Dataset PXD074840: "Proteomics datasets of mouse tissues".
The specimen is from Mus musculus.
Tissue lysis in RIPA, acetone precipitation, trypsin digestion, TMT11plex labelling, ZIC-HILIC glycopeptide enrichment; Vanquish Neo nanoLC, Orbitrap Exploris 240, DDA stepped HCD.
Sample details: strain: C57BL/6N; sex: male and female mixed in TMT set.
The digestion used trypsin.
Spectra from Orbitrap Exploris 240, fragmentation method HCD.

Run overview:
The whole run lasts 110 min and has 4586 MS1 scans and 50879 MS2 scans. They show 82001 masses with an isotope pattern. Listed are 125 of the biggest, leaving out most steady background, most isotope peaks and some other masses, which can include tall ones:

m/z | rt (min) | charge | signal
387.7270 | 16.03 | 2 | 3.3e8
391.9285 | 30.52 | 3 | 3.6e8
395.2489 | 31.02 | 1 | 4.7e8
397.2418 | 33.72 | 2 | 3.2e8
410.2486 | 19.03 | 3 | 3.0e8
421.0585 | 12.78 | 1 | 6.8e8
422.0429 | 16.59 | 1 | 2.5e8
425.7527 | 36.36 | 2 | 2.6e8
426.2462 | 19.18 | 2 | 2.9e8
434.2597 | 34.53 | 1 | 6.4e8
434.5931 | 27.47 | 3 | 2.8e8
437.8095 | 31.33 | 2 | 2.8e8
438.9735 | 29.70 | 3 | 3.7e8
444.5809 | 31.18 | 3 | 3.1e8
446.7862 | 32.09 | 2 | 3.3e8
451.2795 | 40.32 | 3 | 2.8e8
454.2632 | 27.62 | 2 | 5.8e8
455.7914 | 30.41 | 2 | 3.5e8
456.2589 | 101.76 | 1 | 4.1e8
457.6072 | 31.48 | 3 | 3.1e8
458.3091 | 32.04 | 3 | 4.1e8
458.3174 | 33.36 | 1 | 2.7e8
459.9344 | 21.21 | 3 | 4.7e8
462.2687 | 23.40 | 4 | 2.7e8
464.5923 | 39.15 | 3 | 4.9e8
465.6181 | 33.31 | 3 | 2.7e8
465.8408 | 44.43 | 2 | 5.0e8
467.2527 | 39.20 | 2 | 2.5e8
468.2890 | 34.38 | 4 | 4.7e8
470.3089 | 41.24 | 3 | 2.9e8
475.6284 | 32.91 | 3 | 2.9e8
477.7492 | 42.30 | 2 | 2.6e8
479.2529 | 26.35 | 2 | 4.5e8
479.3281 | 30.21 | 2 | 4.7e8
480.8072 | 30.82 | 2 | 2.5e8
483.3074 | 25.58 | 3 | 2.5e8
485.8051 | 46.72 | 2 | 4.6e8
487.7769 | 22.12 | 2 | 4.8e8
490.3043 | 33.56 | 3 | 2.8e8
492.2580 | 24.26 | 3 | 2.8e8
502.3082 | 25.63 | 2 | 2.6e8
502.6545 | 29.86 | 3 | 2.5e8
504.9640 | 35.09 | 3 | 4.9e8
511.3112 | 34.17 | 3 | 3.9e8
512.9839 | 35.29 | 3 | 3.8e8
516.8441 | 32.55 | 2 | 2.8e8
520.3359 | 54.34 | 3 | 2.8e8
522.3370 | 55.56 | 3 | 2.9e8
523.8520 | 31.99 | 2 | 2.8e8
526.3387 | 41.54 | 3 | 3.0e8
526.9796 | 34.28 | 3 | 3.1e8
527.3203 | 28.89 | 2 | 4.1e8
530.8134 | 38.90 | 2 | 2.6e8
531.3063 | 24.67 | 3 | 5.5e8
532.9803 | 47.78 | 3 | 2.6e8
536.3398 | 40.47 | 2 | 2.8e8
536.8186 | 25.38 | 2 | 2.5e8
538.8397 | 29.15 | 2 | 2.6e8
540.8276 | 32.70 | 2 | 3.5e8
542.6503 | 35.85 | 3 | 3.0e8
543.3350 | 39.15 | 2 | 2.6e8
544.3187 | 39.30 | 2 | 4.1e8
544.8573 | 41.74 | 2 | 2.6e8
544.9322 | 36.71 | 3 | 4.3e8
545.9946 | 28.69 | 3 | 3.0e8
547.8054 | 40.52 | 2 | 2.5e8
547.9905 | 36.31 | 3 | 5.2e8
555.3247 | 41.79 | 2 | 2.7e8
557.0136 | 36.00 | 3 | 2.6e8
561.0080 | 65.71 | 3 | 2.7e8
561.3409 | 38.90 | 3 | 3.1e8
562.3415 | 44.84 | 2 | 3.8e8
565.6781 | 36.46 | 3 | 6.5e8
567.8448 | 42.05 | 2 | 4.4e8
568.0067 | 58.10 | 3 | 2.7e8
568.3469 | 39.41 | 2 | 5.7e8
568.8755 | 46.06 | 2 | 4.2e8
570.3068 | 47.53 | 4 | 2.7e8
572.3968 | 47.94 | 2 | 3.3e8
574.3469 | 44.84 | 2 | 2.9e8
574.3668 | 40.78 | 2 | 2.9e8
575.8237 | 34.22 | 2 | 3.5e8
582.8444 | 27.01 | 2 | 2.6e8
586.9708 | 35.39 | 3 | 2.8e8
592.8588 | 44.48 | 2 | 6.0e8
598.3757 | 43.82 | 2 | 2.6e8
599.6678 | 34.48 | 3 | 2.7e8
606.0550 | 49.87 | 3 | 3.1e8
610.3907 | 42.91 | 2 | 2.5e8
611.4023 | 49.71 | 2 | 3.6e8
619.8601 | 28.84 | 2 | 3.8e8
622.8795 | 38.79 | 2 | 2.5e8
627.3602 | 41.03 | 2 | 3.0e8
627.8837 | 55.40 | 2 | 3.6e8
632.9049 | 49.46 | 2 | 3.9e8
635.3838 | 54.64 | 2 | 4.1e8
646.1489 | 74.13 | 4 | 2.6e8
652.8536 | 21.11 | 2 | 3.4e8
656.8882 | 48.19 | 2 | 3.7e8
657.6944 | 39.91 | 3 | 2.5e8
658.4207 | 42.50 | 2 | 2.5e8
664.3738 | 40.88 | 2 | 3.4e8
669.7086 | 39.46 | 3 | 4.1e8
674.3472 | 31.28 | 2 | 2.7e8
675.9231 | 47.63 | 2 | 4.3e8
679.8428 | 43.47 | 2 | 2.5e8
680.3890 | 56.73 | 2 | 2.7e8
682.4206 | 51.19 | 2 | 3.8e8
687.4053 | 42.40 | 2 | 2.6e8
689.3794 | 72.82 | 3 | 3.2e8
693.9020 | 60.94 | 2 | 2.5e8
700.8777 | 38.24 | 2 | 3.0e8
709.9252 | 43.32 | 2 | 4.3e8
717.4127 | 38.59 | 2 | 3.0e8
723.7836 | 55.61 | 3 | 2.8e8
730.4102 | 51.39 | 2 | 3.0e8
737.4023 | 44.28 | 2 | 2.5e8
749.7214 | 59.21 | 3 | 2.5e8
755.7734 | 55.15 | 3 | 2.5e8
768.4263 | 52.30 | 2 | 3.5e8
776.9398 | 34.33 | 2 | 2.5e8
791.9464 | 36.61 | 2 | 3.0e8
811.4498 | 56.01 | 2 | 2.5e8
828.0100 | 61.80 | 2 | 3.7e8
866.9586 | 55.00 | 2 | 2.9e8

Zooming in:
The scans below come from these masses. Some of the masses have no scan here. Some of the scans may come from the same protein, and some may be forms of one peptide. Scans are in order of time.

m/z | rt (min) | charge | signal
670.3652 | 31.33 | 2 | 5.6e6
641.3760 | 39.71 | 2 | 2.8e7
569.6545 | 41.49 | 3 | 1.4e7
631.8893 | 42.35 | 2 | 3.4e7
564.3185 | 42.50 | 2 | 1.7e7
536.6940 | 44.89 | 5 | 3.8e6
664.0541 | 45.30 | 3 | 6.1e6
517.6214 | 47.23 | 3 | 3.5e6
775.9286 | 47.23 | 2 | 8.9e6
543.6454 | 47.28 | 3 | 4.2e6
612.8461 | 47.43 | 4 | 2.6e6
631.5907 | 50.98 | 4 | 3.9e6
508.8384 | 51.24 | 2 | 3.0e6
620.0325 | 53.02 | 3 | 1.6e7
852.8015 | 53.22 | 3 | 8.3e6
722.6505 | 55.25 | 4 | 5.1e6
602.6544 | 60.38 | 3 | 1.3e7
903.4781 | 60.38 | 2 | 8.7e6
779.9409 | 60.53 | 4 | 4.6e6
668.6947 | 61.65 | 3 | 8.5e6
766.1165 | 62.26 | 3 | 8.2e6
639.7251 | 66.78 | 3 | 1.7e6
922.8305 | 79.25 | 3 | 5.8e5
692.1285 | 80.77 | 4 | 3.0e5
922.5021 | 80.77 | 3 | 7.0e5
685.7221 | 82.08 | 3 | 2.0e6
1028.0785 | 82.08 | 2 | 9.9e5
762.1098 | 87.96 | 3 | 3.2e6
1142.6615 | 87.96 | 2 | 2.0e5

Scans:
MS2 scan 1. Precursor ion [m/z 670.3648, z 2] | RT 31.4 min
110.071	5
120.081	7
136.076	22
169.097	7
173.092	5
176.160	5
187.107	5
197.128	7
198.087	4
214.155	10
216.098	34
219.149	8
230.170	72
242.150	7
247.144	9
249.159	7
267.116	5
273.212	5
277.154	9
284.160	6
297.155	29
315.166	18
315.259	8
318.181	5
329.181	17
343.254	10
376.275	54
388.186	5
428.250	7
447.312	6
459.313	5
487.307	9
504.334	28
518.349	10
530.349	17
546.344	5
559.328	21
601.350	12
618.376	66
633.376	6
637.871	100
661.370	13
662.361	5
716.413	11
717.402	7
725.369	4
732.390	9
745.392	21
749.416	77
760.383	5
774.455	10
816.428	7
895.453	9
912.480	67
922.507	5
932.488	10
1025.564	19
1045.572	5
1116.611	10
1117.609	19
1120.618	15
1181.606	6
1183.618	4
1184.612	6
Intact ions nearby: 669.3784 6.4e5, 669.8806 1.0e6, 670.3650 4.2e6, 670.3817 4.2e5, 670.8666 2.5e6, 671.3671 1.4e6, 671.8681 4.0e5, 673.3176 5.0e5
Top hit: VSQLYMNQK[TMT6plex] - 0.99
Protein: Glycogen phosphorylase, liver form (Pygl, Q9ET01)
Interpreted peaks:
749.416  y4
230.170  cleaved tag
912.480  y5
618.376  y3
376.275  y1
216.098  int. SQ
297.155  b3-H2O
504.334  y2
136.076  immonium Y
1025.564  y6
315.166  b3
329.181  int. SQL
601.350  y3-NH3
214.155  int. QL-CO
895.453  y5-NH3
732.390  y4-NH3
277.154  int. LY
487.307  y2-NH3
242.150  int. QL
249.159  int. LY-CO
428.250  b4
169.097  b2-H2O
187.107  b2
198.087  int. SQ-H2O

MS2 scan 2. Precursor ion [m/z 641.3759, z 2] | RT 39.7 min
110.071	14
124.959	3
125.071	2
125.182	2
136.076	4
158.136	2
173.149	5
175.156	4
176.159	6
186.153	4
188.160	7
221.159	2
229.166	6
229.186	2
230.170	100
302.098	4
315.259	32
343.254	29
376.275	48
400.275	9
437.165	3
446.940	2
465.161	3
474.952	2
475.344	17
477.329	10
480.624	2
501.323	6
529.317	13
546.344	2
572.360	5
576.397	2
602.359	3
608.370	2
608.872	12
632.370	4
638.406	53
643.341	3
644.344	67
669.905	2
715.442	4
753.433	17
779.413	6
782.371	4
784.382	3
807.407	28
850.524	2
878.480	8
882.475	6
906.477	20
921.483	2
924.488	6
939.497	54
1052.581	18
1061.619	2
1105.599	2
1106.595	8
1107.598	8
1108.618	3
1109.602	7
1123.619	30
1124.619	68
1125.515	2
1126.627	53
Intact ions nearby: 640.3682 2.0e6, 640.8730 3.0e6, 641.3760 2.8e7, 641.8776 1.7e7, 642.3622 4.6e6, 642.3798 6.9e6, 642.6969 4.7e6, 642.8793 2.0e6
Top hit: [TMT6plex]-IGEDYVK[TMT6plex] - 0.99
Protein: Glycogen phosphorylase, liver form (Pygl, Q9ET01)
Interpreted peaks:
230.170  cleaved tag
644.344  b4
939.497  y6
638.406  y3
376.275  y1
315.259  a1
343.254  b1
807.407  b5
906.477  b6
753.433  y4
475.344  y2
529.317  b3
400.275  b2
878.480  a6
882.475  y5
501.323  a3
779.413  a5
632.370  precursor-H2O 2+
136.076  immonium Y
302.098  int. GED
465.161  int. GEDY
921.483  y6-H2O

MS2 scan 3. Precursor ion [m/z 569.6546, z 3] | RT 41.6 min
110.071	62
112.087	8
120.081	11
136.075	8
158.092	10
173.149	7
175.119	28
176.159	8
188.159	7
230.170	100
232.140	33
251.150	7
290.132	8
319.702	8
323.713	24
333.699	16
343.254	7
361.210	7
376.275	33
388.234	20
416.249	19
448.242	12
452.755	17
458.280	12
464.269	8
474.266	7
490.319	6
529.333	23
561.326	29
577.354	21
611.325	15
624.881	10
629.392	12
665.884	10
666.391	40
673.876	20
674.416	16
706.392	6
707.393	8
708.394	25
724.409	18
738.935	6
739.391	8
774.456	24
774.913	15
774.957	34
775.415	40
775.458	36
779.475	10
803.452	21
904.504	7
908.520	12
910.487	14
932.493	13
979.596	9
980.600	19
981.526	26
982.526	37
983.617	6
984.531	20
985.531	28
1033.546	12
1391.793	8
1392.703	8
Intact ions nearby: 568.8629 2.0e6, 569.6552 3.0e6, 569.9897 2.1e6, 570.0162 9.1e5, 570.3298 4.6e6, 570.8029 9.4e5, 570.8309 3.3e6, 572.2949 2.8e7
Top hit: [TMT6plex]-MSLIEEEGGK[TMT6plex]R - 0.99
Protein: Glycogen phosphorylase, liver form (Pygl, Q9ET01)
Interpreted peaks:
230.170  cleaved tag
775.458  y5
561.326  b3
175.119  y1
323.713  y4 2+
803.452  b5
388.234  y5 2+
673.876  y10 2+
452.755  y6 2+
674.416  b4
932.493  b6
448.242  b2
629.392  y4-NH3
1033.546  y7
158.092  y1-NH3
112.087  immonium R-NH3
361.210  b1
904.504  y6

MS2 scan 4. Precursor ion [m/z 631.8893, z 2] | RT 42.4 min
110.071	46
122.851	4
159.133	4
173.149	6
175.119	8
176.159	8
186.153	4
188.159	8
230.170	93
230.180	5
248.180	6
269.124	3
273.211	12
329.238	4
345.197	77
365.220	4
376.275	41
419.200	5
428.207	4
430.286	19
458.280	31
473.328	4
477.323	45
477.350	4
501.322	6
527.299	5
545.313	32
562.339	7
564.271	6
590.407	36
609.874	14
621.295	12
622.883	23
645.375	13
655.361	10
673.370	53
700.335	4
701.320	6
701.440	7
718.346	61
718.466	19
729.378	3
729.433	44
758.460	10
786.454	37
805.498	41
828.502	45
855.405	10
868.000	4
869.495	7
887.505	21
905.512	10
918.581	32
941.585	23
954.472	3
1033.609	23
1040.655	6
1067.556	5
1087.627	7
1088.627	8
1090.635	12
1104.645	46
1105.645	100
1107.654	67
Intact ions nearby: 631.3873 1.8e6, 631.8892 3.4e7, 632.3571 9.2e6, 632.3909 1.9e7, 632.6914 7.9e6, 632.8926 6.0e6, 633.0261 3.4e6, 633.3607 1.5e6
Top hit: [TMT6plex]-DLSQLTK[TMT6plex] - 0.99
Protein: Glycogen phosphorylase, liver form (Pygl, Q9ET01) (or a close relative)
Interpreted peaks:
230.170  cleaved tag
345.197  b1
673.370  b4
477.323  y2
805.498  y5
376.275  y1
786.454  b5
590.407  y3
545.313  b3
918.581  y6
458.280  b2
622.883  precursor-H2O 2+
887.505  b6
718.466  y4
430.286  a2
645.375  a4
655.361  b4-H2O
758.460  a5
869.495  b6-H2O
701.440  y4-NH3
527.299  b3-H2O
Further peaks fit a co-eluting peptide: [TMT6plex]-VTAEVVLVHPGGGSTSR (3+), giving y1 175.119, b3 501.322, y6 564.271, y7 621.295, y8 718.346, b5 729.433, b6 828.502, y9 855.405, b7 941.585, y10 954.472, b8 1040.655, y11 1067.556

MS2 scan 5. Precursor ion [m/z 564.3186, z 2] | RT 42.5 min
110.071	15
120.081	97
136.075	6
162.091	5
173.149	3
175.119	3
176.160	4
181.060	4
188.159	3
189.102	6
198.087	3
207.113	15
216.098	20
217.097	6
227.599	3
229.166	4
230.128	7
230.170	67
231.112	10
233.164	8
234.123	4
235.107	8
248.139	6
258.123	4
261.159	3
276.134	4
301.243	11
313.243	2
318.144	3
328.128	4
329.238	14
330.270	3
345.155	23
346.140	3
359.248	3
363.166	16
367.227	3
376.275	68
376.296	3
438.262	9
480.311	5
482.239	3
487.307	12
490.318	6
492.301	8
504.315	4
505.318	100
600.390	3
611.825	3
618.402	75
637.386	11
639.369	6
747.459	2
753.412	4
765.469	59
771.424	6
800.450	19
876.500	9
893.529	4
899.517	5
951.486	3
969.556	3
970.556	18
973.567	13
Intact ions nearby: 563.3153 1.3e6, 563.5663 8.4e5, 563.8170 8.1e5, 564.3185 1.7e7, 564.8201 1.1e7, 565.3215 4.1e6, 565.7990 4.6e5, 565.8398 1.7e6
Top hit: FSQFLEK[TMT6plex] - 0.99
Protein: Glycogen phosphorylase, liver form (Pygl, Q9ET01)
Interpreted peaks:
505.318  y2
120.081  immonium F
618.402  y3
376.275  y1
230.170  cleaved tag
765.469  y4
345.155  b3-H2O
216.098  int. SQ
363.166  b3
207.113  a2
487.307  y2-H2O
876.500  y5-NH3
438.262  y5-H2O 2+
235.107  b2
233.164  int. FL-CO
217.097  b2-H2O
248.139  int. QF-CO
276.134  int. QF
893.529  y5
261.159  int. FL
346.140  b3-NH3
600.390  y3-H2O
359.248  y1-NH3
198.087  int. SQ-H2O
747.459  y4-H2O

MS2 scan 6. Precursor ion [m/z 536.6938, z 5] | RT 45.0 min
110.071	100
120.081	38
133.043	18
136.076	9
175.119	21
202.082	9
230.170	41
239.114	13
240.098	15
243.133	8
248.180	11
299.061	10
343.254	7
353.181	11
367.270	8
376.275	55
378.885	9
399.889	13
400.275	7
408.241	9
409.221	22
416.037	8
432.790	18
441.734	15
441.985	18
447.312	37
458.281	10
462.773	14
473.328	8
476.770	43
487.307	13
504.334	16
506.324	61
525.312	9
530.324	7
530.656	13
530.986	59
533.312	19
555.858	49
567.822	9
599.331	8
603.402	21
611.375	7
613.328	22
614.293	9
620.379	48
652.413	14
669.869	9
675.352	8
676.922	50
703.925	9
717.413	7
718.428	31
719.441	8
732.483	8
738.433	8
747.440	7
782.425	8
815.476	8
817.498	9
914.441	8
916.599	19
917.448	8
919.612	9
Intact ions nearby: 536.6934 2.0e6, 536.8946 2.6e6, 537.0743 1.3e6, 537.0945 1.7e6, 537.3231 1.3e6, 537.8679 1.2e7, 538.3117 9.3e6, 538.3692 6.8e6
Top hit: [TMT6plex]-RINMAHLC[Carbamidomethyl]IVGC[Carbamidomethyl]HAVN[Deamidated]GVAK[TMT6plex] - 0.98
Protein: Glycogen phosphorylase, liver form (Pygl, Q9ET01)
Interpreted peaks:
110.071  immonium H
376.275  y1
476.770  b6 2+
230.170  cleaved tag
447.312  y2
718.428  y5
613.328  b8 2+
409.221  b8 3+
603.402  y4
533.312  b7 2+
133.043  immonium C(cam)
669.869  b9 2+
817.498  y6
408.241  b5 2+
815.476  b5

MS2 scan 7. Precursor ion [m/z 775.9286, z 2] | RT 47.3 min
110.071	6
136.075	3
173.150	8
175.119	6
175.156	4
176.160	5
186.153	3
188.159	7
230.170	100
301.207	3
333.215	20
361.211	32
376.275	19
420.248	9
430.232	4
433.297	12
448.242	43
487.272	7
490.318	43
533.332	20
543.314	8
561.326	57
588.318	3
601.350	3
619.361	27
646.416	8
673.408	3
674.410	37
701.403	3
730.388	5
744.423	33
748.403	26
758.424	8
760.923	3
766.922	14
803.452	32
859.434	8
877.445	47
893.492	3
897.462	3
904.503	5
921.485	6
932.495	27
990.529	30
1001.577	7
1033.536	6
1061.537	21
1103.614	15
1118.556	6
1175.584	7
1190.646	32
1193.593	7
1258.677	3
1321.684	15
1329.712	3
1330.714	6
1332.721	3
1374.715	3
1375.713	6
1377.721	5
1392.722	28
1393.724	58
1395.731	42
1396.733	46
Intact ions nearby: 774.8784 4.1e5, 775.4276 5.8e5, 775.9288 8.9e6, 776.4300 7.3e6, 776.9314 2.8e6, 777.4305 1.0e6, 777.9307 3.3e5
Against scan 3, the neutral mass is about 156.10 Da lighter. The peaks in common include that scan's b1, b2, b3, b4, b5 and b6. Moved by the same mass: that scan's y5 to 619.361 (y4 here), y6 to 748.403 (y5 here), y7 to 877.445 (y6 here).
Top hit: [TMT6plex]-MSLIEEEGGK[TMT6plex] - 0.99
Protein: Glycogen phosphorylase, liver form (Pygl, Q9ET01)
Interpreted peaks:
230.170  cleaved tag
561.326  b3
877.445  y6
448.242  b2
490.318  y3
674.410  b4
1190.646  y9
803.452  b5
361.211  b1
990.529  y7
932.495  b6
619.361  y4
748.403  y5
1061.537  b7
333.215  a1
533.332  a3
376.275  y1
1103.614  y8
766.922  precursor-H2O 2+
433.297  y2
420.248  a2
859.434  y6-H2O
543.314  b3-H2O
646.416  a4
1175.584  b9
1118.556  b8
1033.536  a7
730.388  y5-H2O
904.503  a6
430.232  b2-H2O
601.350  y4-H2O
Further peaks fit a co-eluting peptide: [TMT6plex]-AADTIGYPVM[Oxidation]IR (2+), giving y1 175.119, b3 487.272, b4 588.318, b5 701.403, b6 758.424, b7 921.485, b11 1377.721

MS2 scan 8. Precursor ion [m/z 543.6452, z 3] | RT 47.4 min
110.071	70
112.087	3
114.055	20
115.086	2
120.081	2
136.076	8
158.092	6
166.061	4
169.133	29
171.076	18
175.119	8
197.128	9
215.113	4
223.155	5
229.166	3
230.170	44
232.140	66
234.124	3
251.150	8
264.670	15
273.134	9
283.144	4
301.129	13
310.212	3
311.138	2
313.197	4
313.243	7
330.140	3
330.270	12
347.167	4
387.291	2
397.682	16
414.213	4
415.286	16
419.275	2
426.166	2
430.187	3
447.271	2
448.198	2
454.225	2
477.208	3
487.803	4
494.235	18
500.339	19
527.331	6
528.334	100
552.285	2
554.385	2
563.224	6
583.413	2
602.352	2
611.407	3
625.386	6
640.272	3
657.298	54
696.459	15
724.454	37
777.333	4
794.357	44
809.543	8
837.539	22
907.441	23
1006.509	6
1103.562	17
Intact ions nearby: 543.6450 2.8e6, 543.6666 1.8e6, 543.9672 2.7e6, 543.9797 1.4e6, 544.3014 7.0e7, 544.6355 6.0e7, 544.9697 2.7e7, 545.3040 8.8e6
Top hit: unidentified

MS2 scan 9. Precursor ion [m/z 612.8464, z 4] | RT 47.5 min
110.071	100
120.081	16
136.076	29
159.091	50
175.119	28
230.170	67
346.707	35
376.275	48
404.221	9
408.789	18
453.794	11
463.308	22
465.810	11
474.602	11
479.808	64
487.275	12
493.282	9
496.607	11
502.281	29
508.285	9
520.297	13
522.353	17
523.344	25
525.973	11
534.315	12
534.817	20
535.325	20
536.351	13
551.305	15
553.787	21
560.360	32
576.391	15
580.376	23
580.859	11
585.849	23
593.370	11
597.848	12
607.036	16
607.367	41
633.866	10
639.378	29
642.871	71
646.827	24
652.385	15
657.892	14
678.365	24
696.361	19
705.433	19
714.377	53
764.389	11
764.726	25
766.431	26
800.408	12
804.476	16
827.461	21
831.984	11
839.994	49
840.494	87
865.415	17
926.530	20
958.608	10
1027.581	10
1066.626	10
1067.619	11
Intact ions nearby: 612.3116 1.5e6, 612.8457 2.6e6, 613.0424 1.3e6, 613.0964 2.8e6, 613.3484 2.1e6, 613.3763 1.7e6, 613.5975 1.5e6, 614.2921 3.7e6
Top hit: [TMT6plex]-K[TMT6plex]TFAYTNHTVLPEALER - 0.99
Protein: Glycogen phosphorylase, liver form (Pygl, Q9ET01)
Interpreted peaks:
110.071  immonium H
642.871  b7 2+
230.170  cleaved tag
714.377  y6
136.076  immonium Y
175.119  y1
585.849  b6 2+
827.461  y7
535.325  b5 2+
926.530  y8
696.361  y6-H2O
120.081  immonium F
474.602  b8 3+
453.794  b4 2+
633.866  b7-H2O 2+
1027.581  y9
508.285  b9 3+

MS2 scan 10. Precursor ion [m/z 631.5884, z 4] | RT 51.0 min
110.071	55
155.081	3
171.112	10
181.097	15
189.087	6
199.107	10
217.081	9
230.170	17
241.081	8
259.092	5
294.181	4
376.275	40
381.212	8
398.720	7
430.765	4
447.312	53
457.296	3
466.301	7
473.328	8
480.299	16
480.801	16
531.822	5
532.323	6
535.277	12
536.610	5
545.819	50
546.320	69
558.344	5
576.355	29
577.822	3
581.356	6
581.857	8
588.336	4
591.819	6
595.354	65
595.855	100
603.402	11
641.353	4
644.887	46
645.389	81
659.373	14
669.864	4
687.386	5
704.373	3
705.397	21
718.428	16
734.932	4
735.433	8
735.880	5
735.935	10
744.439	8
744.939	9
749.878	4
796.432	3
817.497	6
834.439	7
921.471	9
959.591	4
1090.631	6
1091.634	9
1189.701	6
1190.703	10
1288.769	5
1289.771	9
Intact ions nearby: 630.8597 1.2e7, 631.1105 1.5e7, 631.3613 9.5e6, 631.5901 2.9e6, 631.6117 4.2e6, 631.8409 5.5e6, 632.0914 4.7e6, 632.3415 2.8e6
Relative to scan 6, the neutral mass is about 156.11 Da lighter. Recurring here: scan 6's y1, y2, y4, y5 and y6. Moved by the same mass, divided by the ion's charge: that scan's b5 to 659.373 (b4 here), b6 2+ to 398.720 (b5 2+ here), b8 2+ to 535.277 (b7 2+ here), b9 2+ to 591.819 (b8 2+ here).
Top hit: [TMT6plex]-INMAHLC[Carbamidomethyl]IVGC[Carbamidomethyl]HAVN[Deamidated]GVAK[TMT6plex] - 0.99
Protein: Glycogen phosphorylase, liver form (Pygl, Q9ET01)
Interpreted peaks:
110.071  immonium H
447.312  y2
376.275  y1
230.170  cleaved tag
718.428  y5
659.373  b4
535.277  b7 2+
603.402  y4
398.720  b5 2+
817.497  y6
591.819  b8 2+
641.353  b9 2+
669.864  b10 2+
588.336  b3
749.878  b11 2+
457.296  b2
796.432  b5

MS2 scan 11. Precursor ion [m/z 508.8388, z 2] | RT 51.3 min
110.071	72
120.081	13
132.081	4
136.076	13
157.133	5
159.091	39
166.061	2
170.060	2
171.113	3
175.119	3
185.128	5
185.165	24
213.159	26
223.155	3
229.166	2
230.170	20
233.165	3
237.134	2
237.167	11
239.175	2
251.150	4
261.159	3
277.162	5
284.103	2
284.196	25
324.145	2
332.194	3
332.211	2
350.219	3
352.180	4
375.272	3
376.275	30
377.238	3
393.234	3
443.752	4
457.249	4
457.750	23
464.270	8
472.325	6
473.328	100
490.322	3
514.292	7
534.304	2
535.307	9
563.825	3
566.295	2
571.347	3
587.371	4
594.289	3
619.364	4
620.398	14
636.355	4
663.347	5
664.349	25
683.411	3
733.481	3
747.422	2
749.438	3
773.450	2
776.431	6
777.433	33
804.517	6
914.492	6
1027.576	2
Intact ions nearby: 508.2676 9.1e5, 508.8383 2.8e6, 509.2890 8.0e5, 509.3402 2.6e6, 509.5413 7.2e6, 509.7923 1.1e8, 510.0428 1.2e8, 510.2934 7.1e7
Top hit: IVALFPK[TMT6plex] - 0.98
Protein: Glycogen phosphorylase, liver form (Pygl, Q9ET01)
Interpreted peaks:
473.328  y2
376.275  y1
213.159  b2
284.196  b3
185.165  a2
230.170  cleaved tag
620.398  y3
120.081  immonium F
804.517  y5
733.481  y4
332.194  int. ALF

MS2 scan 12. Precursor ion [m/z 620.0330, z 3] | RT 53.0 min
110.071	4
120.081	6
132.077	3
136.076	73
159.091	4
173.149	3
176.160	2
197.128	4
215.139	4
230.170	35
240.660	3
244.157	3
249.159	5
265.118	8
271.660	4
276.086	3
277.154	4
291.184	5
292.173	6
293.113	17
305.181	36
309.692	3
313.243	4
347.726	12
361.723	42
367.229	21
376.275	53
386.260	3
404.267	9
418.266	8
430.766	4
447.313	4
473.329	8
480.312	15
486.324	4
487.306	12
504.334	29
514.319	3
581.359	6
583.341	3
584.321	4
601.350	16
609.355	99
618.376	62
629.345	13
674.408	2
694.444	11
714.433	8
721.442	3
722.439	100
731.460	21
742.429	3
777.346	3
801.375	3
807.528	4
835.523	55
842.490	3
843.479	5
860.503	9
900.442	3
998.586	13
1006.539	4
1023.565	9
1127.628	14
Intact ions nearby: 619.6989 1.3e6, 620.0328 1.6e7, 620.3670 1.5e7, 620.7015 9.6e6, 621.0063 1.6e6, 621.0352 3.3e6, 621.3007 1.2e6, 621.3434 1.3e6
Top hit: [TMT6plex]-HLEIIYEINQK[TMT6plex] - 0.99
Protein: Glycogen phosphorylase, liver form (Pygl, Q9ET01)
Interpreted peaks:
722.439  b4
609.355  b3
136.076  immonium Y
618.376  y3
835.523  b5
376.275  y1
361.723  b4 2+
305.181  b3 2+
230.170  cleaved tag
504.334  y2
731.460  y4
367.229  b1
293.113  int. YE
601.350  y3-NH3
480.312  b2
1127.628  b7
998.586  b6
487.306  y2-NH3
694.444  a4
860.503  y5
1023.565  y6
714.433  y4-NH3
418.266  b5 2+
265.118  int. YE-CO
581.359  a3
249.159  int. IY-CO
843.479  y5-NH3
807.528  a5
110.071  immonium H
486.324  y2-H2O
1006.539  y6-NH3
277.154  int. IY
842.490  y5-H2O
240.660  b2 2+
244.157  y2-NH3 2+
309.692  y3 2+

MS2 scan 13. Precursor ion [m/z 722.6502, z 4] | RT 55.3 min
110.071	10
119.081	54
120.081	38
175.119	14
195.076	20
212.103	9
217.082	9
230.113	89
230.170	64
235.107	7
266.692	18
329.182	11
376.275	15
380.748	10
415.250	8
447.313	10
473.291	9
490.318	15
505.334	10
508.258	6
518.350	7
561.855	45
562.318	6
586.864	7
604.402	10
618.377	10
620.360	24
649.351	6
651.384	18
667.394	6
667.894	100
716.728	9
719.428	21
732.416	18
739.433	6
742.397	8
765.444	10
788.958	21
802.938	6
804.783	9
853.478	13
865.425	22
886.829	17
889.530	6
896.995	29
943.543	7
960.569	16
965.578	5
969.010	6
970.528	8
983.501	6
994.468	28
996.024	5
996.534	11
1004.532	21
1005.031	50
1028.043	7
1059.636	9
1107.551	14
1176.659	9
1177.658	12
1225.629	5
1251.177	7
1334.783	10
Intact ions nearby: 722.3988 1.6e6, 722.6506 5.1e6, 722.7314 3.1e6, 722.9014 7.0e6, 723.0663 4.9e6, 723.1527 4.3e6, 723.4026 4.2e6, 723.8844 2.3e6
Top hit: TQVFK[TMT6plex]DFSELEPDK[TMT6plex]FQNK[TMT6plex] - 0.99
Protein: Glycogen phosphorylase, liver form (Pygl, Q9ET01)
Interpreted peaks:
667.894  y7 2+
230.113  b2
230.170  cleaved tag
561.855  y5 2+
120.081  immonium F
896.995  y11 2+
620.360  int. FK[TMT6plex]D
719.428  int. VFK[TMT6plex]D
788.958  y9 2+
732.416  y8 2+
886.829  y16 3+
376.275  y1
490.318  y2
853.478  y10 2+
329.182  b3
765.444  y4
618.377  y3
604.402  int. VFK[TMT6plex]
1334.783  y7
505.334  int. FK[TMT6plex]
804.783  y14 3+
217.082  int. SE
473.291  y2-NH3
212.103  b2-H2O
970.528  y12 2+
1028.043  y13 2+
235.107  int. FS

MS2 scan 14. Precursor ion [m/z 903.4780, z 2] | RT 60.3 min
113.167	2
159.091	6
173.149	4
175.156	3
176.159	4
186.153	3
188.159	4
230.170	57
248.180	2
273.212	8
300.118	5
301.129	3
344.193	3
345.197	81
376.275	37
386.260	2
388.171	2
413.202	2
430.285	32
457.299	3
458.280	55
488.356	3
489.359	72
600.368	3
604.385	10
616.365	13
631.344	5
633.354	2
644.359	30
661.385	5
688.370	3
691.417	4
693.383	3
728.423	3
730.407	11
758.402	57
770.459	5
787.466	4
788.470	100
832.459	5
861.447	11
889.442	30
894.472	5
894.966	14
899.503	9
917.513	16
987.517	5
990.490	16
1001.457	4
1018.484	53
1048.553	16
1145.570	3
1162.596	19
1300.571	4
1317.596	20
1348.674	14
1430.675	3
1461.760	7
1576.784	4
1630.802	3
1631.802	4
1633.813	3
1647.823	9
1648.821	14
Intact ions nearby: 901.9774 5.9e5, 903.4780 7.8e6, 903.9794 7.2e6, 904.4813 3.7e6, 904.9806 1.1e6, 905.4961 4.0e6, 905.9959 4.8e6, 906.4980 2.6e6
Top hit: [TMT6plex]-DIWNMEPSDLK[TMT6plex] - 0.99
Protein: Glycogen phosphorylase, liver form (Pygl, Q9ET01)
Interpreted peaks:
788.470  y5
345.197  b1
489.359  y2
758.402  b4
230.170  cleaved tag
458.280  b2
1018.484  b6
376.275  y1
430.285  a2
644.359  b3
889.442  b5
1317.596  b9
1162.596  y8
990.490  a6
917.513  y6
1048.553  y7
1348.674  y9
894.966  precursor-NH3 2+
616.365  a3
861.447  a5
730.407  a4
604.385  y3
899.503  y6-H2O
1461.760  y10
159.091  immonium W
300.118  int. PSD
770.459  y5-H2O
894.472  precursor-H2O 2+
1001.457  b6-NH3
691.417  y4
1300.571  b9-NH3
1145.570  y8-NH3
301.129  int. WN
1430.675  b10
413.202  int. PSDL

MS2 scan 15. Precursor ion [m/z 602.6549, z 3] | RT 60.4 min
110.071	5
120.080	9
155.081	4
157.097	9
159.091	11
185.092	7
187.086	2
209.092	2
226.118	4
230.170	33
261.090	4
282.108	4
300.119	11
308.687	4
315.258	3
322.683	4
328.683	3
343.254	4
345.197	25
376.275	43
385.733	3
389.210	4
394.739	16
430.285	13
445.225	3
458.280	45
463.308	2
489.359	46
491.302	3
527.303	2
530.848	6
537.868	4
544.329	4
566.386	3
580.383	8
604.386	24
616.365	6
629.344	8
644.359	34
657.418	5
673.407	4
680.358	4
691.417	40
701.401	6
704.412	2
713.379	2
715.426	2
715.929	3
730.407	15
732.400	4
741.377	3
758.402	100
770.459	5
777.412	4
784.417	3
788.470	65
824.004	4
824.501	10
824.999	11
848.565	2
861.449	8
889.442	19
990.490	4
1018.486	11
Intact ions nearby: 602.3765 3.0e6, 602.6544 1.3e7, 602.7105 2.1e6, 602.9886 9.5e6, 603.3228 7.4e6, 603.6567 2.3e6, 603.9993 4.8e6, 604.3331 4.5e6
The same neutral mass as scan 14, at another charge and at about the same time. Recurring here: scan 14's b4, b5, b6, y1, y2, y3, y4 and y5.
Top hit: [TMT6plex]-DIWNMEPSDLK[TMT6plex] - 0.99
Protein: Glycogen phosphorylase, liver form (Pygl, Q9ET01)
Interpreted peaks:
758.402  b4
788.470  y5
489.359  y2
458.280  b2
376.275  y1
691.417  y4
644.359  b3
230.170  cleaved tag
345.197  b1
604.386  y3
889.442  b5
394.739  y5 2+
730.407  a4
430.285  a2
300.119  int. PSD
1018.486  b6
159.091  immonium W
157.097  int. PS-CO
861.449  a5
185.092  int. PS
616.365  a3
770.459  y5-H2O
673.407  y4-H2O
261.090  int. ME
282.108  int. PSD-H2O
990.490  a6
385.733  y5-H2O 2+
741.377  b4-NH3

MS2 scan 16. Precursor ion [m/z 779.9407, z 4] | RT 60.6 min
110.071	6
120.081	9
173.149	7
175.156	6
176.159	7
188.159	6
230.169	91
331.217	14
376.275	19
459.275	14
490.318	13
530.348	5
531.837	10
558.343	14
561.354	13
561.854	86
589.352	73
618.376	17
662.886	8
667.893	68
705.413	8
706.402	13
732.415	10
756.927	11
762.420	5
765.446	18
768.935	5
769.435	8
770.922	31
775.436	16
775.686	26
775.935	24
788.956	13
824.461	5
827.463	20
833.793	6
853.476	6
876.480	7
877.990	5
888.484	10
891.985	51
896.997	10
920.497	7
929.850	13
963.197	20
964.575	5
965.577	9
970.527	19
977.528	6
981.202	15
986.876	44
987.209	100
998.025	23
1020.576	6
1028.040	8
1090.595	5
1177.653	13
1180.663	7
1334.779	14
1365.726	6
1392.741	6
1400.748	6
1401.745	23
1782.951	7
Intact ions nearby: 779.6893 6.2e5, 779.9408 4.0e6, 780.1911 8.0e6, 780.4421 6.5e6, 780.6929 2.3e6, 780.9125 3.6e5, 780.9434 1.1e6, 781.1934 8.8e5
Relative to scan 13, this peptide measures about 229.16 Da heavier. Shared peaks include that scan's y7, y7 2+, y8 2+, y9 2+, y10 2+, y11 2+, y12 2+ and y13 2+. Moved by the same mass: scan 13's b2 to 459.275, b3 to 558.343.
Top hit: [TMT6plex]-TQVFK[TMT6plex]DFSELEPDK[TMT6plex]FQNK[TMT6plex] - 0.99
Protein: Glycogen phosphorylase, liver form (Pygl, Q9ET01)
Interpreted peaks:
230.169  cleaved tag
561.854  y5 2+
589.352  b6 2+
667.893  y7 2+
891.985  b11 2+
770.922  b9 2+
775.686  precursor-NH3 4+
775.935  precursor-NH3 4+ isotope
998.025  b13 2+
827.463  b10 2+
970.527  y12 2+
376.275  y1
765.446  y4
618.376  y3
775.436  precursor-H2O 4+
1334.779  y7
558.343  b3
331.217  b1
459.275  b2
706.402  b8 2+
788.956  y9 2+
490.318  y2
896.997  y11 2+
531.837  b5 2+
732.415  y8 2+
888.484  y11-NH3 2+
120.081  immonium F
662.886  b7 2+
1028.040  y13 2+
705.413  b4
1782.951  b11
876.480  b16 3+
853.476  y10 2+
833.793  b15 3+
530.348  a3

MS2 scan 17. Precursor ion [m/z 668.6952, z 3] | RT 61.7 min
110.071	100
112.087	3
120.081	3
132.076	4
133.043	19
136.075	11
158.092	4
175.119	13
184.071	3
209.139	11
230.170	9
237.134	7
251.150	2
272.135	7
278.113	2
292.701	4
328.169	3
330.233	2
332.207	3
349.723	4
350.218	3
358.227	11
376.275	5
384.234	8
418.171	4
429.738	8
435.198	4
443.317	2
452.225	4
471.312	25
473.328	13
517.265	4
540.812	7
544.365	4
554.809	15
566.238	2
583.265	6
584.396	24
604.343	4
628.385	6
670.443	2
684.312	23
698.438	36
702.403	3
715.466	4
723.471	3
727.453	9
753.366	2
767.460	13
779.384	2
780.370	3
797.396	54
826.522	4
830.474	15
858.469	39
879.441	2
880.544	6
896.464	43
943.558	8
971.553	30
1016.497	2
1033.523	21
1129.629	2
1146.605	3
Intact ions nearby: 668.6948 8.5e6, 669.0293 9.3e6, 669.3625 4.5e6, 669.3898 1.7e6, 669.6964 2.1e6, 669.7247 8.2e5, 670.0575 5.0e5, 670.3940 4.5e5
Top hit: [TMT6plex]-QLLNC[Carbamidomethyl]LHVITMYNR - 0.99
Protein: Glycogen phosphorylase, liver form (Pygl, Q9ET01)
Interpreted peaks:
110.071  immonium H
797.396  y6
896.464  y7
858.469  b5
698.438  b4
971.553  b6
471.312  b2
584.396  b3
684.312  y5
1033.523  y8
133.043  immonium C(cam)
830.474  a5
554.809  b7 2+
175.119  y1
136.075  immonium Y
209.139  int. HV-CO
358.227  b1
230.170  cleaved tag
943.558  a6
237.134  int. HV
272.135  y2-NH3
583.265  y4
435.198  y3-NH3
604.343  b8 2+
158.092  y1-NH3
517.265  y8 2+
452.225  y3
350.218  int. LHV
1146.605  y9
780.370  y6-NH3
112.087  immonium R-NH3
702.403  b10-H2O 2+
251.150  int. LH
1016.497  y8-NH3
566.238  y4-NH3
330.233  a1
779.384  y6-H2O
670.443  a4
879.441  y7-NH3
443.317  a2
278.113  int. YN
Further peaks fit a co-eluting peptide: [TMT6plex]-LDAVVVSTDYGLAPK[TMT6plex] (3+), giving y1 376.275, y2 473.328, y3 544.365, b4 628.385, b5 727.453, b6 826.522, b9 1129.629

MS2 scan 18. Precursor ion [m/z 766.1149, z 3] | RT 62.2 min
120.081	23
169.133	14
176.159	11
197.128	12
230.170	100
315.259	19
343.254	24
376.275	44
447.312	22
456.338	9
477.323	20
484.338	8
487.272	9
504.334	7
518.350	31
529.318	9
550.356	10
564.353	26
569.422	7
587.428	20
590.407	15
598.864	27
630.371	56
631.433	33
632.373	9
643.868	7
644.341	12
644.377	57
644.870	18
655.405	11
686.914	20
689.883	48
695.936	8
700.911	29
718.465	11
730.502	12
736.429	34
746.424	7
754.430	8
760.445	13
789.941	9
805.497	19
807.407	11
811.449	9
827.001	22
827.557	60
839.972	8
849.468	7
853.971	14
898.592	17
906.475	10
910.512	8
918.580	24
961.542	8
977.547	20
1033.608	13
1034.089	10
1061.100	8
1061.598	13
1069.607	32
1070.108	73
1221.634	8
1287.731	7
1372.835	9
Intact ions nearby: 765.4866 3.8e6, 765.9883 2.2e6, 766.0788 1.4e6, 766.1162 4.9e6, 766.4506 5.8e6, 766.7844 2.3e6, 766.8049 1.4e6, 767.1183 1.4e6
Compared with scan 2, the neutral mass is about 1014.59 Da heavier. The peaks in common include that scan's b1, b3, b4, b5, b6 and y1.
Top hit: [TMT6plex]-IGEDYVK[TMT6plex]DLSQLTK[TMT6plex] - 0.99
Protein: Glycogen phosphorylase, liver form (Pygl, Q9ET01)
Interpreted peaks:
230.170  cleaved tag
689.883  b8 2+
376.275  y1
918.580  y6
343.254  b1
827.001  y10 2+
977.547  y13 2+
477.323  y2
805.497  y5
315.259  a1
590.407  y3
853.971  b11 2+
760.445  precursor-NH3 3+
1033.608  y7
644.341  b4
718.465  y4
807.407  b5
906.475  b6
632.373  b7 2+
529.318  b3
789.941  b10 2+
910.512  b12 2+
695.936  y8 2+
746.424  b9 2+

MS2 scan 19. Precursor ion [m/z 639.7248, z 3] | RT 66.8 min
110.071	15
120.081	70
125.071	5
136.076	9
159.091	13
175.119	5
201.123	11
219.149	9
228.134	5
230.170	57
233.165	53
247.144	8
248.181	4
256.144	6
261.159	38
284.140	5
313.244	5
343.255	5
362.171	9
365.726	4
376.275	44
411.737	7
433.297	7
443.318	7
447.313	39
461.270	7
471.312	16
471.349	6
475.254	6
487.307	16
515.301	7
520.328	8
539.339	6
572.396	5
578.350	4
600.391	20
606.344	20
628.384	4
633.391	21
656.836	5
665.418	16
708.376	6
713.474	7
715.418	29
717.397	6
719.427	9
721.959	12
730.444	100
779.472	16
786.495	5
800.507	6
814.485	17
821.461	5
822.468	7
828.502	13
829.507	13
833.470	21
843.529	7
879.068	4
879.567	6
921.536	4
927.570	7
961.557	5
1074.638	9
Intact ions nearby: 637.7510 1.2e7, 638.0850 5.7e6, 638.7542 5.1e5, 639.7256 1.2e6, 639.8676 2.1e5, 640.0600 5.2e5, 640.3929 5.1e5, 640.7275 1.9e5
Top hit: IFVDIEK[TMT6plex]LPWAK[TMT6plex] - 0.99
Protein: Glycogen phosphorylase, liver form (Pygl, Q9ET01)
Interpreted peaks:
730.444  y4
120.081  immonium F
230.170  cleaved tag
233.165  a2
376.275  y1
447.313  y2
261.159  b2
715.418  int. DIEK[TMT6plex]
633.391  y3
600.391  int. IEK[TMT6plex]
779.472  y9 2+
665.418  y7 2+
487.307  int. EK[TMT6plex]
159.091  immonium W
721.959  y8 2+
219.149  int. FV-CO
1074.638  b7
362.171  int. FVD
247.144  int. FV
843.529  y5
713.474  int. IEK[TMT6plex]L
475.254  b4
256.144  int. PW-CO
471.349  int. K[TMT6plex]L
284.140  int. PW
365.726  y4 2+

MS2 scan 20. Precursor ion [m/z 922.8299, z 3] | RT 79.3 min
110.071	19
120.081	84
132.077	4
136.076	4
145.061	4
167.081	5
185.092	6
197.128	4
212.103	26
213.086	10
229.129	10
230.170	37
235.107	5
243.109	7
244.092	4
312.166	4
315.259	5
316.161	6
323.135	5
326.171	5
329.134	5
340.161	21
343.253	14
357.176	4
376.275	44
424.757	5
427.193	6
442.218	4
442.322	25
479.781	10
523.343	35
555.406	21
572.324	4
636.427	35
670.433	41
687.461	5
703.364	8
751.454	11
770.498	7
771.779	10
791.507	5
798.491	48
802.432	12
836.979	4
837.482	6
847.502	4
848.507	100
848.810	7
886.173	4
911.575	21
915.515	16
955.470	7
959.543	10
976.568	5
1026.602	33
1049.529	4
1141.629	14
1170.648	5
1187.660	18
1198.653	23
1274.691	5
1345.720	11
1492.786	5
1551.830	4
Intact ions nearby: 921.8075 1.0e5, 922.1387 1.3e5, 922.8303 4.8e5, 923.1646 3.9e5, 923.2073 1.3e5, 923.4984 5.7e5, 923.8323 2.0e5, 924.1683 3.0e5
Top hit: [TMT6plex]-LVIDQIDN[Deamidated]GFFSPNQPDLFK[TMT6plex] - 0.99
Protein: Glycogen phosphorylase, liver form (Pygl, Q9ET01)
Interpreted peaks:
848.507  y5
120.081  immonium F
798.491  b5
376.275  y1
670.433  b4
230.170  cleaved tag
636.427  y3
523.343  y2
1026.602  b7
212.103  int. PN
442.322  b2
1198.653  b9
555.406  b3
911.575  b6
340.161  int. PNQ
1187.660  y8
1141.629  b8
343.253  b1
751.454  y4
1345.720  b10
479.781  y6-H2O 2+
213.086  int. PD
959.543  y6-NH3
770.498  a5
243.109  int. NQ
427.193  int. SPNQ
185.092  int. SP
326.171  int. PDL
315.259  a1
235.107  int. FS
167.081  int. SP-H2O
976.568  y6
424.757  y5 2+
1492.786  b11
1170.648  a9
1274.691  y9
357.176  int. IDQ
244.092  int. DQ

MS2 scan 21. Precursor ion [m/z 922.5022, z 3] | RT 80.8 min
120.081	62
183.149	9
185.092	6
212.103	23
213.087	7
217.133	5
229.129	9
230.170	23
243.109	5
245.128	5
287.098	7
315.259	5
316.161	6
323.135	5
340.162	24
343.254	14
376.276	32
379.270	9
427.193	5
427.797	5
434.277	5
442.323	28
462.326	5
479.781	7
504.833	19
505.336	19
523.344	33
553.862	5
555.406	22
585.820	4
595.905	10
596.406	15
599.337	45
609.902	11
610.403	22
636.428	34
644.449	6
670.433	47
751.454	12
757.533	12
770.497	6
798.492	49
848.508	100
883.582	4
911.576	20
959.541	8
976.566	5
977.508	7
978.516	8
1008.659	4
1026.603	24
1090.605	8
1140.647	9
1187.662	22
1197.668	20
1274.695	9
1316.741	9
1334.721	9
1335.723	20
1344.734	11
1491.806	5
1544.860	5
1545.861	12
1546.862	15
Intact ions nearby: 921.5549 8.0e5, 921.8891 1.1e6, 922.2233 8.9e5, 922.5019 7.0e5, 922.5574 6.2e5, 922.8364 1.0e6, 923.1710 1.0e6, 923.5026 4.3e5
Relative to scan 20, the neutral mass is about 0.98 Da lighter. The peaks in common include scan 20's y1, y2, y3, y4, y5, y6, y8 and y9. Shifted by that mass: scan 20's b8 to 1140.647, b9 to 1197.668, b10 to 1344.734, b11 to 1491.806.
Top hit: [TMT6plex]-LVIDQIDNGFFSPNQPDLFK[TMT6plex] - 0.99
Protein: Glycogen phosphorylase, liver form (Pygl, Q9ET01)
Interpreted peaks:
848.508  y5
120.081  immonium F
798.492  b5
670.433  b4
636.428  y3
523.344  y2
376.276  y1
442.323  b2
340.162  int. PNQ
1026.603  b7
230.170  cleaved tag
212.103  int. PN
555.406  b3
1187.662  y8
911.576  b6
1197.668  b9
505.336  y2-H2O
343.254  b1
751.454  y4
1344.734  b10
1140.647  b8
1316.741  a10
1274.695  y9
959.541  y6-NH3
1090.605  y7
479.781  y6-H2O 2+
287.098  int. DNG
213.087  int. PD
185.092  int. SP
770.497  a5
976.566  y6
243.109  int. NQ
427.193  int. SPNQ
1491.806  b11
315.259  a1
883.582  a6
585.820  y8-NH3 2+
Further peaks fit a co-eluting peptide: [TMT6plex]-GK[TMT6plex]LPPGPIPLPFIGNYLQLNR (3+), giving b2 644.449, b3 757.533, b6 1008.659, y11 1334.721, y13 1544.860

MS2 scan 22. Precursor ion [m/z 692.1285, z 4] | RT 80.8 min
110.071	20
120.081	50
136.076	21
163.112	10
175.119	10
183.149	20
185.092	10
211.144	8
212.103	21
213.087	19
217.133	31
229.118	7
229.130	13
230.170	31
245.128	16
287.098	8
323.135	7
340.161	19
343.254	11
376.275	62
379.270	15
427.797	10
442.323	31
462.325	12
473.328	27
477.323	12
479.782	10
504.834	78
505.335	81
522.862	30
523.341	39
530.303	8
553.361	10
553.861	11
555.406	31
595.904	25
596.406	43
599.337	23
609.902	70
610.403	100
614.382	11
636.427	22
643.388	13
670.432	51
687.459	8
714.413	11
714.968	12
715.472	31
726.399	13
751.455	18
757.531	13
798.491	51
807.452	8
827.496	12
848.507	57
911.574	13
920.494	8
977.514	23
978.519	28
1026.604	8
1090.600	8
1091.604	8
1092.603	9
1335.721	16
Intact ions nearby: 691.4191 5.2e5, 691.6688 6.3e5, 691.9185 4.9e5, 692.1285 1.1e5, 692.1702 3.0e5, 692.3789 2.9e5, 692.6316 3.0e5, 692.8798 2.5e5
The same neutral mass as scan 21, in a different charge state and at about the same time. Shared peaks include scan 21's b6, b7, y1, y2, y3, y4, y5 and y7.
Top hit: [TMT6plex]-LVIDQIDNGFFSPNQPDLFK[TMT6plex] - 0.99
Protein: Glycogen phosphorylase, liver form (Pygl, Q9ET01)
Interpreted peaks:
505.335  y2-H2O
376.275  y1
848.507  y5
798.491  b5
670.432  b4
120.081  immonium F
523.341  y2
442.323  b2
230.170  cleaved tag
555.406  b3
636.427  y3
340.161  int. PNQ
751.455  y4
911.574  b6
343.254  b1
479.782  y6-H2O 2+
1092.603  y7 2nd isotope
287.098  int. DNG
1026.604  b7
1091.604  y7 isotope
1090.600  y7
Further peaks fit a co-eluting peptide: [TMT6plex]-GK[TMT6plex]LPPGPIPLPFIGNYLQLNR (4+), giving y1 175.119, y4 530.303, y5 643.388, b3 757.531, y7 920.494, y8 977.514

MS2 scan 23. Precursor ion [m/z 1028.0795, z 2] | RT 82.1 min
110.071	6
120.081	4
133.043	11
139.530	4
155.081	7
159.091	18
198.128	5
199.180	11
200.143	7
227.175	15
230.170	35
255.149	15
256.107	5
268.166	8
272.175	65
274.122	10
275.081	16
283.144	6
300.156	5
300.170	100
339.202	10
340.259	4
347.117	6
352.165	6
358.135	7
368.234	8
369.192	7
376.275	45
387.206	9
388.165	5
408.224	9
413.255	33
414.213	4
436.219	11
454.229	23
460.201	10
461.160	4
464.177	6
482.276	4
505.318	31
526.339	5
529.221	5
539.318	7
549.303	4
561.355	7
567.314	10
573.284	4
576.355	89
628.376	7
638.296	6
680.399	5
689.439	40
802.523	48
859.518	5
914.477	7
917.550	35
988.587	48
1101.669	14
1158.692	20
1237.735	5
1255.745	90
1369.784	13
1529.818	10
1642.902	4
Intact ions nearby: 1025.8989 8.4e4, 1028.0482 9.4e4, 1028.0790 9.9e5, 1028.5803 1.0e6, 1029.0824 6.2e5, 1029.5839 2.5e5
Top hit: WLLLC[Carbamidomethyl]NPGLADLIAEK[TMT6plex] - 0.99
Protein: Glycogen phosphorylase, liver form (Pygl, Q9ET01)
Interpreted peaks:
300.170  b2
1255.745  y10
576.355  y3
272.175  a2
802.523  y5
988.587  y7
376.275  y1
689.439  y4
230.170  cleaved tag
917.550  y6
413.255  b3
505.318  y2
454.229  int. PGLAD
1158.692  y9
159.091  immonium W
275.081  int. C[Carbamidomethyl]N
227.175  int. LL
1101.669  y8
1369.784  y11
133.043  immonium C(cam)
199.180  int. LL-CO
567.314  int. PGLADL
274.122  int. LC[Carbamidomethyl]
1529.818  y12
339.202  int. PGLA
387.206  int. LLC[Carbamidomethyl]
268.166  int. PGL
155.081  int. PG
628.376  y10 2+
388.165  int. LC[Carbamidomethyl]N
300.156  int. LAD
526.339  b4
1237.735  y10-H2O
340.259  int. LLL
1642.902  y13

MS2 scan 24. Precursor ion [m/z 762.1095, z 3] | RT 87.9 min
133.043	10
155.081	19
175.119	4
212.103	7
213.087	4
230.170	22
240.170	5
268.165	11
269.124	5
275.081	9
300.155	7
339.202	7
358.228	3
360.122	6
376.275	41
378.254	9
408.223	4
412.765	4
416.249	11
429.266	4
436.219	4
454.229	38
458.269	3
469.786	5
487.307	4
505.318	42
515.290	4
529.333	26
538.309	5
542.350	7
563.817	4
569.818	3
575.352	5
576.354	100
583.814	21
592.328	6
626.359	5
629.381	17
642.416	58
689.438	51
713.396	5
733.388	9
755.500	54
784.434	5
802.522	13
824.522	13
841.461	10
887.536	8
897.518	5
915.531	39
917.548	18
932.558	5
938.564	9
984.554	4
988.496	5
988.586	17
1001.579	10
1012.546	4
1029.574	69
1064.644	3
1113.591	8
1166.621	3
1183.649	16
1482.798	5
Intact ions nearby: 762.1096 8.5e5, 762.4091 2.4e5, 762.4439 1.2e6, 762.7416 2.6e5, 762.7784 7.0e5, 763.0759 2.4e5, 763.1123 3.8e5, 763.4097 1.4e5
Compared with scan 23, the neutral mass is about 229.16 Da heavier. The peaks in common include scan 23's y1, y2, y3, y4, y5, y6 and y7. Shifted by that mass: that scan's b2 to 529.333, b3 to 642.416, b4 to 755.500.
Top hit: [TMT6plex]-WLLLC[Carbamidomethyl]NPGLADLIAEK[TMT6plex] - 0.99
Protein: Glycogen phosphorylase, liver form (Pygl, Q9ET01)
Interpreted peaks:
576.354  y3
1029.574  b6
642.416  b3
755.500  b4
689.438  y4
505.318  y2
376.275  y1
915.531  b5
454.229  int. PGLAD
529.333  b2
230.170  cleaved tag
155.081  int. PG
917.548  y6
988.586  y7
1183.649  b8
802.522  y5
416.249  b1
268.165  int. PGL
133.043  immonium C(cam)
1001.579  a6
275.081  int. C[Carbamidomethyl]N
887.536  a5
212.103  int. NP
339.202  int. PGLA
300.155  int. LAD
1482.798  b11
269.124  int. NPG
897.518  b5-H2O
1012.546  b6-NH3
487.307  y2-H2O
1166.621  b8-NH3
Further peaks fit a co-eluting peptide: [TMT6plex]-QALSPDM[Oxidation]LATDLAYYLVR (3+), giving y1 175.119, b2 429.266, b3 542.350, b4 629.381, y5 713.396, y6 784.434, b6 841.461, b7 988.496, y9 1113.591

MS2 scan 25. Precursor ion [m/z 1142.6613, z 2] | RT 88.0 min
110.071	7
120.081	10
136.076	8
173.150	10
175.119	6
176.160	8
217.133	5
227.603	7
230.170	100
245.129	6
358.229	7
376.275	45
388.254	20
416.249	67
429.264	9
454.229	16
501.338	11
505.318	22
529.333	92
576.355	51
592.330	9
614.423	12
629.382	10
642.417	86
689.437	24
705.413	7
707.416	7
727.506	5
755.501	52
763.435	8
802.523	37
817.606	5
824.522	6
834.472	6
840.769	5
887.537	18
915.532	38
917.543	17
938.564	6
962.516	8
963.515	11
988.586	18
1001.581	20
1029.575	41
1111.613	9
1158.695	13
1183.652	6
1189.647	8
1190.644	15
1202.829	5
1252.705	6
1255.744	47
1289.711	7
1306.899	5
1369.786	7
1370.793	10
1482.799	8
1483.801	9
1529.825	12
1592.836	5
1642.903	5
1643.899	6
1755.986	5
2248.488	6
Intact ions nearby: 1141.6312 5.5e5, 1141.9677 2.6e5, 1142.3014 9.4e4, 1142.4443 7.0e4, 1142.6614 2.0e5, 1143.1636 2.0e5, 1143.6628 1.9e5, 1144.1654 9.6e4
Same neutral mass as scan 24, in a different charge state and at about the same time. Recurring here: that scan's b11, y1, y2, y3, y4, y5, y6 and y7.
Top hit: [TMT6plex]-WLLLC[Carbamidomethyl]NPGLADLIAEK[TMT6plex] - 0.99
Protein: Glycogen phosphorylase, liver form (Pygl, Q9ET01)
Interpreted peaks:
230.170  cleaved tag
529.333  b2
642.417  b3
416.249  b1
755.501  b4
576.355  y3
1255.744  y10
376.275  y1
1029.575  b6
915.532  b5
802.523  y5
689.437  y4
505.318  y2
1001.581  a6
388.254  a1
988.586  y7
887.537  a5
917.543  y6
454.229  int. PGLAD
1158.695  y9
1529.825  y12
614.423  a3
501.338  a2
1370.793  y11 isotope
1483.801  b11 isotope
1482.799  b11
1369.786  y11
1643.899  y13 isotope
1183.652  b8
727.506  a4
1642.903  y13
1755.986  y14

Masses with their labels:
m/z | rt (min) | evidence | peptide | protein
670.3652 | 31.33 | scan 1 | VSQLYMNQK[TMT6plex] | Pygl
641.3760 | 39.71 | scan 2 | [TMT6plex]-IGEDYVK[TMT6plex] | Pygl
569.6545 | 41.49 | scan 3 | [TMT6plex]-MSLIEEEGGK[TMT6plex]R | Pygl
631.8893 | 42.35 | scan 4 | [TMT6plex]-DLSQLTK[TMT6plex] | Pygl (or a close relative)
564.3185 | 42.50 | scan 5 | FSQFLEK[TMT6plex] | Pygl
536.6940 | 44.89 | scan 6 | [TMT6plex]-RINMAHLC[Carbamidomethyl]IVGC[Carbamidomethyl]HAVN[Deamidated]GVAK[TMT6plex] | Pygl
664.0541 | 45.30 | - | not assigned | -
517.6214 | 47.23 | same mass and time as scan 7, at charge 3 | [TMT6plex]-MSLIEEEGGK[TMT6plex] | Pygl
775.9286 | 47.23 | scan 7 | [TMT6plex]-MSLIEEEGGK[TMT6plex] | Pygl
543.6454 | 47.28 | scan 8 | not assigned | -
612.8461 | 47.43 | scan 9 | [TMT6plex]-K[TMT6plex]TFAYTNHTVLPEALER | Pygl
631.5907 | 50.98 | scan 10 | [TMT6plex]-INMAHLC[Carbamidomethyl]IVGC[Carbamidomethyl]HAVN[Deamidated]GVAK[TMT6plex] | Pygl
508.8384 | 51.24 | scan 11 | IVALFPK[TMT6plex] | Pygl
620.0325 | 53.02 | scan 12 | [TMT6plex]-HLEIIYEINQK[TMT6plex] | Pygl
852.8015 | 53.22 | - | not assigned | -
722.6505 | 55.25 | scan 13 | TQVFK[TMT6plex]DFSELEPDK[TMT6plex]FQNK[TMT6plex] | Pygl
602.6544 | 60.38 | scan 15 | [TMT6plex]-DIWNMEPSDLK[TMT6plex] | Pygl
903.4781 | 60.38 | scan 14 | [TMT6plex]-DIWNMEPSDLK[TMT6plex] | Pygl
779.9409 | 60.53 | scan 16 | [TMT6plex]-TQVFK[TMT6plex]DFSELEPDK[TMT6plex]FQNK[TMT6plex] | Pygl
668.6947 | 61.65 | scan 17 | [TMT6plex]-QLLNC[Carbamidomethyl]LHVITMYNR | Pygl
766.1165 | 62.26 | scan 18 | [TMT6plex]-IGEDYVK[TMT6plex]DLSQLTK[TMT6plex] | Pygl
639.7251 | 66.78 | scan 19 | IFVDIEK[TMT6plex]LPWAK[TMT6plex] | Pygl
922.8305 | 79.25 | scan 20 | [TMT6plex]-LVIDQIDN[Deamidated]GFFSPNQPDLFK[TMT6plex] | Pygl
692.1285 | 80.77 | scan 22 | [TMT6plex]-LVIDQIDNGFFSPNQPDLFK[TMT6plex] | Pygl
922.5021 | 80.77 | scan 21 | [TMT6plex]-LVIDQIDNGFFSPNQPDLFK[TMT6plex] | Pygl
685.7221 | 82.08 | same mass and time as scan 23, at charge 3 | WLLLC[Carbamidomethyl]NPGLADLIAEK[TMT6plex] | Pygl
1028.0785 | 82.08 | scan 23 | WLLLC[Carbamidomethyl]NPGLADLIAEK[TMT6plex] | Pygl
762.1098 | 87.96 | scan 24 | [TMT6plex]-WLLLC[Carbamidomethyl]NPGLADLIAEK[TMT6plex] | Pygl
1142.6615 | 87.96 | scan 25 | [TMT6plex]-WLLLC[Carbamidomethyl]NPGLADLIAEK[TMT6plex] | Pygl

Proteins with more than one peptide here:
- Scans 1, 2, 3, 4, 5, 6, 7, 9, 10, 11, 12, 13, 14, 15, 16, 17, 18, 19, 20, 21, 22, 23, 24 and 25: 18 peptides of Glycogen phosphorylase, liver form (Pygl, Q9ET01). These scans cover residues 353-364, 371-387, 400-410, 415-421, 429-458, 466-483, 492-521, 546-552, 577-590, 741-760, 788-796 and 824-834 of its 850 residues. 1 of the peptides could also come from a close relative.